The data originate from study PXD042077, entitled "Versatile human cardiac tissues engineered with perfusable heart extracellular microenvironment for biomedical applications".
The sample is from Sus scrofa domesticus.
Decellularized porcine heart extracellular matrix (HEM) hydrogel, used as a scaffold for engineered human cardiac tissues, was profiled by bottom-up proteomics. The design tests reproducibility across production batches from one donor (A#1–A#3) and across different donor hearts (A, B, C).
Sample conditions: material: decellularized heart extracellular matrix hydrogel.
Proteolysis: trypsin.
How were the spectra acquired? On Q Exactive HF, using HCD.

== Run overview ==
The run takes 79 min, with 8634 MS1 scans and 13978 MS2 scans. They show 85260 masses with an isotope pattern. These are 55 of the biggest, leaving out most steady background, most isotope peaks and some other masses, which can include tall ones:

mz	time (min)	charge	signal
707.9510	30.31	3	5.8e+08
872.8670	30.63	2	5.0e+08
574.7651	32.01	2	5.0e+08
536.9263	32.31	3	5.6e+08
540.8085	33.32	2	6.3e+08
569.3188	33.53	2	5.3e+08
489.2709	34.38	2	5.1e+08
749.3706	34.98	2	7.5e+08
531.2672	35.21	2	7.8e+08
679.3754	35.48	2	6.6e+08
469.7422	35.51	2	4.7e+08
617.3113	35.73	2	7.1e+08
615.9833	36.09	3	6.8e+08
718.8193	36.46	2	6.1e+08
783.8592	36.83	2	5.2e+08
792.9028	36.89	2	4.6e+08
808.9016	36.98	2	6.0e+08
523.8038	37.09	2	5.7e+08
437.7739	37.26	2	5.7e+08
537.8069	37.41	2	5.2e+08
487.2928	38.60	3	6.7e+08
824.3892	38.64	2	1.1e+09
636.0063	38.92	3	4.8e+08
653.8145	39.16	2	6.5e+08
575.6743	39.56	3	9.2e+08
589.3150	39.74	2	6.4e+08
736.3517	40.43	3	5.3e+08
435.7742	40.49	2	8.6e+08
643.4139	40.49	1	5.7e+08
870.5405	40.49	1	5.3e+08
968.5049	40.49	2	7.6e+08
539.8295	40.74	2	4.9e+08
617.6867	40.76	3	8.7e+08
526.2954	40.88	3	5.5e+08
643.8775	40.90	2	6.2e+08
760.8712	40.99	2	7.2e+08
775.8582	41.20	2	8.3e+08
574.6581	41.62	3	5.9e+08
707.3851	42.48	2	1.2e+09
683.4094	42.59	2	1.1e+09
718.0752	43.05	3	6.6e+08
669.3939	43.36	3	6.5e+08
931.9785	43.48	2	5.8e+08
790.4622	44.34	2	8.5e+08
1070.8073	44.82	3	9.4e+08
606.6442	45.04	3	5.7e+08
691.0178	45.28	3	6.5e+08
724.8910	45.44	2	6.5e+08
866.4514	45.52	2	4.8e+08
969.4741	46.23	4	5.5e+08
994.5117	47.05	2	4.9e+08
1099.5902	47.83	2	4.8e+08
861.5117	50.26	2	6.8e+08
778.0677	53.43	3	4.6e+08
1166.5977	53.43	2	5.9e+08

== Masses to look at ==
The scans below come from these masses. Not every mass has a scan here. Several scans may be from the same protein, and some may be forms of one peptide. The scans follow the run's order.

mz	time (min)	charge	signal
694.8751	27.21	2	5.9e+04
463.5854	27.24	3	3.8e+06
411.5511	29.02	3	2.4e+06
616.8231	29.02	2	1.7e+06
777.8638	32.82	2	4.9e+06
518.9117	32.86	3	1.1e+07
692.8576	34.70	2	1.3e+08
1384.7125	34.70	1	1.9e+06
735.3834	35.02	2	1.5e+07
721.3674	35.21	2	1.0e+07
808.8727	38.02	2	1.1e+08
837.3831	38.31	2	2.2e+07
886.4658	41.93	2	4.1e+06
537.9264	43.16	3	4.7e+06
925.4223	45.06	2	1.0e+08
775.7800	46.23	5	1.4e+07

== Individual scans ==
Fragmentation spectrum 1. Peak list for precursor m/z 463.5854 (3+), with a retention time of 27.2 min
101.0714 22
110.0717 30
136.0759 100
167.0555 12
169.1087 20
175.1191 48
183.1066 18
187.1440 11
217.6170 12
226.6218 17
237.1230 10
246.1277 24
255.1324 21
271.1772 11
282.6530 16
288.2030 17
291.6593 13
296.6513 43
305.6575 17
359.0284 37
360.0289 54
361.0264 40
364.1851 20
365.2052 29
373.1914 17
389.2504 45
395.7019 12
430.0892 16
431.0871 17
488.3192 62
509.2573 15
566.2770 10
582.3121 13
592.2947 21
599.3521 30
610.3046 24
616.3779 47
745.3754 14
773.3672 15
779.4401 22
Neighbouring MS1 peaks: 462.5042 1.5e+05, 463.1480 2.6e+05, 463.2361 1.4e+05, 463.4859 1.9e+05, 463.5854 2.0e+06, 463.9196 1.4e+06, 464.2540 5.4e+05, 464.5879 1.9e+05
Likeliest peptide: RAHSGTYQVTLR
Estimated confidence: 99%
From: Myosin-binding protein C, cardiac-type (A0A8D0VYE9)
Identified fragments: Q immonium 101.0714; H immonium 110.0717; Y immonium 136.0759; y1 175.1191; b3^2 183.1066; b4-H2O^2 217.6170; b4^2 226.6218; b5-H2O^2 246.1277; b5^2 255.1324; y2-NH3 271.1772; y2 288.2030; b6-H2O^2 296.6513; b6^2 305.6575; b3 365.2052; y3 389.2504; y4 488.3192; b5 509.2573; a6 582.3121; b6-H2O 592.2947; y5-NH3 599.3521; b6 610.3046; y5 616.3779; a7 745.3754; b7 773.3672; y6 779.4401

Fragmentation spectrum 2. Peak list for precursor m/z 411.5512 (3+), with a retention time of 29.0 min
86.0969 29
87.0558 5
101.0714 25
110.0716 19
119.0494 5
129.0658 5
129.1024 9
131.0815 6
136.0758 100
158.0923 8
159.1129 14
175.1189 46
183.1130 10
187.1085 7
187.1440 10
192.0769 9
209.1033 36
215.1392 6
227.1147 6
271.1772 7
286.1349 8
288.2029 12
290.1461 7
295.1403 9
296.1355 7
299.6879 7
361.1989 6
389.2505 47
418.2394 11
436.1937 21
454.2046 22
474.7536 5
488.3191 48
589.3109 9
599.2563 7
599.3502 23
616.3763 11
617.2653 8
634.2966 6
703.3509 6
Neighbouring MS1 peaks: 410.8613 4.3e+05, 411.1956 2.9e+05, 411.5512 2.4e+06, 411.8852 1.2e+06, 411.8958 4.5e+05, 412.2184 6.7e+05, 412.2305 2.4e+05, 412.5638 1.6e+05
Against scan 1, this peptide measures about 156.10 Da lighter. Recurring here: that scan's y1, y2, y3, y4 and y5. Moved by the same mass: scan 1's b3 to 209.1033 (b2 here), b6 to 454.2046 (b5 here), b7 to 617.2653 (b6 here).
Likeliest peptide: AHSGTYQVTLR
Estimated confidence: 99%
From: Myosin-binding protein C, cardiac-type (A0A8D0VYE9)
Identified fragments: L/I immonium 86.0969; Q immonium 101.0714; H immonium 110.0716; Y immonium 136.0758; y1-NH3 158.0923; y1 175.1189; int TL-CO 187.1440; b2 209.1033; int TL 215.1392; y2-NH3 271.1772; y2 288.2029; b3 296.1355; y5-H2O^2 299.6879; y3 389.2505; b5-H2O 436.1937; b5 454.2046; y4 488.3191; b6-H2O 599.2563; y5-NH3 599.3502; y5 616.3763; b6 617.2653

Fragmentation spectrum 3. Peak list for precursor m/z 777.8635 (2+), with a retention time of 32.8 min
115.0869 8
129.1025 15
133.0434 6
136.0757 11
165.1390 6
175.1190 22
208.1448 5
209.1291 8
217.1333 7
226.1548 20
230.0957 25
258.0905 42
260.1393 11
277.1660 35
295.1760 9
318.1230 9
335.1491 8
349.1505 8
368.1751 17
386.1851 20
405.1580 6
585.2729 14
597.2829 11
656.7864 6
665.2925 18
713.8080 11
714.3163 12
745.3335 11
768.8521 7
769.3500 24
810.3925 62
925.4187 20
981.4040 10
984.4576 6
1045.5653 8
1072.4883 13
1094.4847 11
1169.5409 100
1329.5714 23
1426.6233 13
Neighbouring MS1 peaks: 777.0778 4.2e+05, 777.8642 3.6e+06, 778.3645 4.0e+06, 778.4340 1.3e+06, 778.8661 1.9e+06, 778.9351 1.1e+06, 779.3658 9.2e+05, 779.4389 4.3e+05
Likeliest peptide: KPC[Carbamidomethyl]PFDGGVYVC[Carbamidomethyl]R
Estimated confidence: 99%
From: Myosin-binding protein C, cardiac-type (A0A8D0VYE9)
Identified fragments: C(cam) immonium 133.0434; Y immonium 136.0757; y1 175.1190; b2-H2O 208.1448; b2-NH3 209.1291; b2 226.1548; int PC[Carbamidomethyl]-CO 230.0957; int PC[Carbamidomethyl] 258.0905; y2-NH3 318.1230; y2 335.1491; b3-H2O 368.1751; b3 386.1851; int C[Carbamidomethyl]PF 405.1580; y10^2 585.2729; y4 597.2829; y11^2 665.2925; b6 745.3335; precursor-H2O^2 768.8521; precursor-NH3^2 769.3500; y7 810.3925; y8 925.4187; y9 1072.4883; y10 1169.5409; y11 1329.5714; y12 1426.6233

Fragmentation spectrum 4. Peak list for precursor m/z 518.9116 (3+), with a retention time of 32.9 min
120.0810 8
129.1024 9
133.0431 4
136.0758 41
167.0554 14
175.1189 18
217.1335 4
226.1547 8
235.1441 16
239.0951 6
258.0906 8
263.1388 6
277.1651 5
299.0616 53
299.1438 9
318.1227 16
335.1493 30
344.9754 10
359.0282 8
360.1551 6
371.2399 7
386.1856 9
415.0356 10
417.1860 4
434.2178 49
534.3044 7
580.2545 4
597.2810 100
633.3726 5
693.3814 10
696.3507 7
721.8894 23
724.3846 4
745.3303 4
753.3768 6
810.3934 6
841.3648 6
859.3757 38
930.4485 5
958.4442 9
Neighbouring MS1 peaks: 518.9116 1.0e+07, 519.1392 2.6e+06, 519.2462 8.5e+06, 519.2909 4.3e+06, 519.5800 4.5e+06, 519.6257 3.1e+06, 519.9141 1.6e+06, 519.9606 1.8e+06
Same neutral mass as scan 3, in a different charge state and at about the same time. The peaks in common include that scan's b2, b3, b6, y1, y2, y4 and y7.
Likeliest peptide: KPC[Carbamidomethyl]PFDGGVYVC[Carbamidomethyl]R
Estimated confidence: 99%
From: Myosin-binding protein C, cardiac-type (A0A8D0VYE9)
Identified fragments: F immonium 120.0810; C(cam) immonium 133.0431; Y immonium 136.0758; y1 175.1189; b2 226.1547; int VY-CO 235.1441; int PC[Carbamidomethyl] 258.0906; int VY 263.1388; y4^2 299.1438; y2-NH3 318.1227; y2 335.1493; int PFD 360.1551; b3 386.1856; y3 434.2178; y4-NH3 580.2545; y4 597.2810; y5 696.3507; b6 745.3303; y6 753.3768; y7 810.3934; b8-H2O 841.3648; b8 859.3757; a9 930.4485; b9 958.4442

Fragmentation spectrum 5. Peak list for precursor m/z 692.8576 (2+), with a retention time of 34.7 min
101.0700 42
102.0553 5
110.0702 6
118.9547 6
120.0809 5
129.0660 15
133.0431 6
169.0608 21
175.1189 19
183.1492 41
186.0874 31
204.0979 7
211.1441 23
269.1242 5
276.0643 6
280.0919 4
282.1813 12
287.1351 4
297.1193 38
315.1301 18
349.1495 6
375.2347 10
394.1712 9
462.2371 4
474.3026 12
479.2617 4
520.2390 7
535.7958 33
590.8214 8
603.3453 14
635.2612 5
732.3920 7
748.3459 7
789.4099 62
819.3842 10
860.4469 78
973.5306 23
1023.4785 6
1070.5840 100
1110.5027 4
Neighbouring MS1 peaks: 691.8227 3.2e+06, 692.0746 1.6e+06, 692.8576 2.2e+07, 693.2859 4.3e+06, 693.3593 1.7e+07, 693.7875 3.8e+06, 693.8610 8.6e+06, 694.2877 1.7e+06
Likeliest peptide: EGQPLAGEEVSIR
Estimated confidence: 99%
From: Myosin-binding protein C, cardiac-type (A0A8D0VYE9)
Identified fragments: Q immonium 101.0700; a1 102.0553; int AG 129.0660; b2-H2O 169.0608; y1 175.1189; int PL-CO 183.1492; int GQ 186.0874; int PL 211.1441; int PLA 282.1813; a3 287.1351; b3-H2O 297.1193; b3 315.1301; y3 375.2347; b4-H2O 394.1712; y4 474.3026; y10^2 535.7958; y11-H2O^2 590.8214; y5 603.3453; y6 732.3920; y7 789.4099; y8 860.4469; y9 973.5306; y10 1070.5840

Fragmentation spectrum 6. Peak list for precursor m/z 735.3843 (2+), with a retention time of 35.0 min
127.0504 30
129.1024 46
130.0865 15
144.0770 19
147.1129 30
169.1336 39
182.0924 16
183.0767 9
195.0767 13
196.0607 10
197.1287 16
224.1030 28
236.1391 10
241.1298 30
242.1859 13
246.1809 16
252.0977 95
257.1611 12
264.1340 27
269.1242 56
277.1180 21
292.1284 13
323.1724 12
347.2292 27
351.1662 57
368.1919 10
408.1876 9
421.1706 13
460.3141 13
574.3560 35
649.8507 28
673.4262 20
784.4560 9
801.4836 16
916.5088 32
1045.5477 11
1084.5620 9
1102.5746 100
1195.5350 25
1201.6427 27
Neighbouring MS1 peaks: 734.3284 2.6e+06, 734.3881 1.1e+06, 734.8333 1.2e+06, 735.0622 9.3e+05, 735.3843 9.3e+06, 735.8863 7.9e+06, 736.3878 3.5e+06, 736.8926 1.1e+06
Likeliest peptide: [Carbamidomethyl]-NPVGEDQVNLTVK
Estimated confidence: 40%
Other possibilities: something else (60%)
From: Myosin-binding protein C, cardiac-type (A0A8D0VYE9), if the peptide is right
Identified fragments: y1-H2O 129.1024; y1-NH3 130.0865; a1 144.0770; y1 147.1129; int PV-CO 169.1336; int PV 197.1287; a2 241.1298; y2 246.1809; b2-NH3 252.0977; b2 269.1242; y3 347.2292; b3-NH3 351.1662; b3 368.1919; b4-NH3 408.1876; y4 460.3141; y5 574.3560; y12^2 649.8507; y6 673.4262; y7-NH3 784.4560; y7 801.4836; y8 916.5088; y9 1045.5477; y10-H2O 1084.5620; y10 1102.5746; y11 1201.6427

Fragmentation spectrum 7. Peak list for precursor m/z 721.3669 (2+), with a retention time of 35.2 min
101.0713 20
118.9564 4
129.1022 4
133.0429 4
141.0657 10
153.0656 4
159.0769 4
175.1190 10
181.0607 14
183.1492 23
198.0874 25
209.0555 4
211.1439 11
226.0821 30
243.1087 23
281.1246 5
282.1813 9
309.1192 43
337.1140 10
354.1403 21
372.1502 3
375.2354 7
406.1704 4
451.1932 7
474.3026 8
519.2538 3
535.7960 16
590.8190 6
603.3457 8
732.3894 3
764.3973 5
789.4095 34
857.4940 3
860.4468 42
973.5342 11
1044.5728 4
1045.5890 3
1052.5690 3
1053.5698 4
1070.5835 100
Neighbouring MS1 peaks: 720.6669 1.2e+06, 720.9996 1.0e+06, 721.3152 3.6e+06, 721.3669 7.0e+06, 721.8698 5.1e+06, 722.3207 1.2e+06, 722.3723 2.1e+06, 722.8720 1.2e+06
Likeliest peptide: [Carbamidomethyl]-EGQPLAGEEVSIR
Estimated confidence: 45%
Other possibilities: E[Carbamidomethyl]GQPLAGEEVSIR (15%); something else (40%)
From: Myosin-binding protein C, cardiac-type (A0A8D0VYE9), if the peptide is right
Identified fragments for the first candidate: Q immonium 101.0713; a1 159.0769; y1 175.1190; int PL-CO 183.1492; int PL 211.1439; b2-H2O 226.0821; int PLA 282.1813; b3-H2O 354.1403; b3 372.1502; y3 375.2354; b4-H2O 451.1932; y4 474.3026; y10^2 535.7960; y11-H2O^2 590.8190; y5 603.3457; y6 732.3894; y7 789.4095; y8 860.4468; y9 973.5342; y10-H2O 1052.5690; y10-H2O+i 1053.5698; y10 1070.5835

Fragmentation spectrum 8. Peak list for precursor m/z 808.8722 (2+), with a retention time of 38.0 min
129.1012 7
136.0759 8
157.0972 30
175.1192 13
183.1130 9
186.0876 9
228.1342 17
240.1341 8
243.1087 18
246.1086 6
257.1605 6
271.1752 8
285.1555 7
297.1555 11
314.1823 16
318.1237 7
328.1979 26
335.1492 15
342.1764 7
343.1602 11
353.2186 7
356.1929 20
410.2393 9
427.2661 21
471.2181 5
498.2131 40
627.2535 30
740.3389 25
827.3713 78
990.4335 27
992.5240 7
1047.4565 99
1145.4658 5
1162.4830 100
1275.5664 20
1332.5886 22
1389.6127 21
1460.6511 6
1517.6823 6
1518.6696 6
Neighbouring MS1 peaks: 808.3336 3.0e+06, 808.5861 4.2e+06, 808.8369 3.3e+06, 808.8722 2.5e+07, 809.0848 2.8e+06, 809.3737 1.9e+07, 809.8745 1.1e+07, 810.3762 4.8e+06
Likeliest peptide: VGAGGLDGYSLEYC[Carbamidomethyl]R
Estimated confidence: 99%
From: Myosin-binding protein C, cardiac-type (A0A8D0VYE9)
Identified fragments: a2 129.1012; Y immonium 136.0759; b2 157.0972; y1 175.1192; int GAG 186.0876; b3 228.1342; int GAGG 243.1087; a4 257.1605; b4 285.1555; a5 314.1823; y2-NH3 318.1237; y2 335.1492; b5 342.1764; int GGLD 343.1602; y3 498.2131; y4 627.2535; y5 740.3389; y6 827.3713; y7 990.4335; y8 1047.4565; y9-NH3 1145.4658; y9 1162.4830; y10 1275.5664; y11 1332.5886; y12 1389.6127; y13 1460.6511

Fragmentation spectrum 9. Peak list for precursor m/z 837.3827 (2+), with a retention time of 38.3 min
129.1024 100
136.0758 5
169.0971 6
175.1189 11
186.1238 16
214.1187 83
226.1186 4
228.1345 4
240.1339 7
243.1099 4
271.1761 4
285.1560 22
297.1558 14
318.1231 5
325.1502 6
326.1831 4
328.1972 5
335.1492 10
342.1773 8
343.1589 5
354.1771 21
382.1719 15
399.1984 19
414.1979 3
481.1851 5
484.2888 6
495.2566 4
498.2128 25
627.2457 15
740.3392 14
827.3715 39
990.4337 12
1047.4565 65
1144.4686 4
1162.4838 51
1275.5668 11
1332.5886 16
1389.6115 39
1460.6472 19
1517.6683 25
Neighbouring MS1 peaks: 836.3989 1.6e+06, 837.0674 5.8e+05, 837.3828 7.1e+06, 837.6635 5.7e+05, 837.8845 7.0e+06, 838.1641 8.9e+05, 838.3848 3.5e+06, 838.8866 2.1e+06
Compared with scan 8, this peptide measures about 57.02 Da heavier. Recurring here: that scan's y6, y7, y8, y9, y10, y11, y12 and y13. Shifted by that mass: that scan's b2 to 214.1187, b3 to 285.1560, b4 to 342.1773, b5 to 399.1984.
Likeliest peptide: [Carbamidomethyl]-VGAGGLDGYSLEYC[Carbamidomethyl]R
Estimated confidence: 75%
Other possibilities: something else (25%)
From: Myosin-binding protein C, cardiac-type (A0A8D0VYE9), if the peptide is right
Identified fragments: a1 129.1024; Y immonium 136.0758; y1 175.1189; a2 186.1238; b2 214.1187; int GGL 228.1345; int GAGG 243.1099; b3 285.1560; y2-NH3 318.1231; y2 335.1492; b4 342.1773; int GGLD 343.1589; b5 399.1984; y3-NH3 481.1851; y3 498.2128; y5 740.3392; y6 827.3715; y7 990.4337; y8 1047.4565; y9-H2O 1144.4686; y9 1162.4838; y10 1275.5668; y11 1332.5886; y12 1389.6115; y13 1460.6472; y14 1517.6683

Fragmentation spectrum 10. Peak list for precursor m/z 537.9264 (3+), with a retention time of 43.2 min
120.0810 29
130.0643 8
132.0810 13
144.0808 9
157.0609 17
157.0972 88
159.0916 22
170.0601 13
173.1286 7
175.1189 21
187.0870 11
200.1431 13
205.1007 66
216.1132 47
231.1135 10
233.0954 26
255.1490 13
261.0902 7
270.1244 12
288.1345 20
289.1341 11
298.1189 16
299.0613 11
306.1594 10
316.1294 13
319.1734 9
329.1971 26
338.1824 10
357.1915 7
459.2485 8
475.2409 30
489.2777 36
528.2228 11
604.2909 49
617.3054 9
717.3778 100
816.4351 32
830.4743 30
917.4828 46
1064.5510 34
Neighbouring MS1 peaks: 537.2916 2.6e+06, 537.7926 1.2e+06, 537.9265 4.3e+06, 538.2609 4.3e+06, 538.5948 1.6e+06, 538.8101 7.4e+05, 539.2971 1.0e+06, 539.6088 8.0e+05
Likeliest peptide: TMEWFTVLEHYR
Estimated confidence: 99%
From: Myosin-binding protein C, cardiac-type (A0A8D0VYE9)
Identified fragments: F immonium 120.0810; W immonium 159.0916; y1 175.1189; a2 205.1007; b2 233.0954; int ME 261.0902; int EW-CO 288.1345; int EW-H2O 298.1189; int EW 316.1294; y2 338.1824; y7^2 459.2485; y3 475.2409; y9-NH3^2 617.3054; y6 816.4351; y7 917.4828; y8 1064.5510

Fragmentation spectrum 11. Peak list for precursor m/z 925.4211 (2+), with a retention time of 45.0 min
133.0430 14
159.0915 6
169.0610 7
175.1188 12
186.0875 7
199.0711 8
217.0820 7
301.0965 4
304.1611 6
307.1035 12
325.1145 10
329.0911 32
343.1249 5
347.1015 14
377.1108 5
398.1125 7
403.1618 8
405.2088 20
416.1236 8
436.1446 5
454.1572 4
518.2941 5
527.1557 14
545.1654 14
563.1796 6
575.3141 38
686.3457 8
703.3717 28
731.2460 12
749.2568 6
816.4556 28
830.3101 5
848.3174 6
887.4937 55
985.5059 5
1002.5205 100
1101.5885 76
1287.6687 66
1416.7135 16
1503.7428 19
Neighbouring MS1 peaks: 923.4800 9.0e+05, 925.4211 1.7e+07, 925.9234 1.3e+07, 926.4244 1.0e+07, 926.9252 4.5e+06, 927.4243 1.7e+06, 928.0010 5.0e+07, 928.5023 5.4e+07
Likeliest peptide: EGC[Carbamidomethyl]SEWVDALQGLTER
Estimated confidence: 99%
From: Myosin-binding protein C, cardiac-type (A0A8D0VYE9)
Identified fragments: C(cam) immonium 133.0430; W immonium 159.0915; b2-H2O 169.0610; y1 175.1188; int QG 186.0875; int SE-H2O 199.0711; int SE 217.0820; y2 304.1611; b3-H2O 329.0911; b3 347.1015; int C[Carbamidomethyl]SE 377.1108; int SEW 403.1618; y3 405.2088; b4-H2O 416.1236; y4 518.2941; b5-H2O 545.1654; b5 563.1796; y5 575.3141; y6-NH3 686.3457; y6 703.3717; b6-H2O 731.2460; b6 749.2568; y7 816.4556; b7-H2O 830.3101; b7 848.3174; y8 887.4937; y9 1002.5205; y10 1101.5885; y11 1287.6687; y12 1416.7135; y13 1503.7428

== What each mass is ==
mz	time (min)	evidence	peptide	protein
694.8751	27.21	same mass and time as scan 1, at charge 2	RAHSGTYQVTLR	Myosin-binding protein C, cardiac-type (A0A8D0VYE9)
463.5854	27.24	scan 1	RAHSGTYQVTLR	Myosin-binding protein C, cardiac-type (A0A8D0VYE9)
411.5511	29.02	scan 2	AHSGTYQVTLR	Myosin-binding protein C, cardiac-type (A0A8D0VYE9)
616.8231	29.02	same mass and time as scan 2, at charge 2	AHSGTYQVTLR	Myosin-binding protein C, cardiac-type (A0A8D0VYE9)
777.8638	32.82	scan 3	KPC[Carbamidomethyl]PFDGGVYVC[Carbamidomethyl]R	Myosin-binding protein C, cardiac-type (A0A8D0VYE9)
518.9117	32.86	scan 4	KPC[Carbamidomethyl]PFDGGVYVC[Carbamidomethyl]R	Myosin-binding protein C, cardiac-type (A0A8D0VYE9)
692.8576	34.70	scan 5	EGQPLAGEEVSIR	Myosin-binding protein C, cardiac-type (A0A8D0VYE9)
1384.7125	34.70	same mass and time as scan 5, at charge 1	EGQPLAGEEVSIR	Myosin-binding protein C, cardiac-type (A0A8D0VYE9)
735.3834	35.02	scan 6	[Carbamidomethyl]-NPVGEDQVNLTVK (only a guess)	Myosin-binding protein C, cardiac-type (A0A8D0VYE9), if the peptide is right
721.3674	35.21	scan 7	[Carbamidomethyl]-EGQPLAGEEVSIR (only a guess)	Myosin-binding protein C, cardiac-type (A0A8D0VYE9), if the peptide is right
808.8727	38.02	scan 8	VGAGGLDGYSLEYC[Carbamidomethyl]R	Myosin-binding protein C, cardiac-type (A0A8D0VYE9)
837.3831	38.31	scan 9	[Carbamidomethyl]-VGAGGLDGYSLEYC[Carbamidomethyl]R (uncertain)	Myosin-binding protein C, cardiac-type (A0A8D0VYE9), if the peptide is right
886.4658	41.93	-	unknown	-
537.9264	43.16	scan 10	TMEWFTVLEHYR	Myosin-binding protein C, cardiac-type (A0A8D0VYE9)
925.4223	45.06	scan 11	EGC[Carbamidomethyl]SEWVDALQGLTER	Myosin-binding protein C, cardiac-type (A0A8D0VYE9)
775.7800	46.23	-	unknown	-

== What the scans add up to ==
- Scans 1, 2, 3, 4, 5, 8, 10 and 11: 7 peptides of Myosin-binding protein C, cardiac-type (A0A8D0VYE9). These scans cover residues 1078-1108, 1192-1204, 1219-1230, 1291-1302 and 1424-1436 of its 1457 residues. Scans 6, 7 and 9 may belong here too.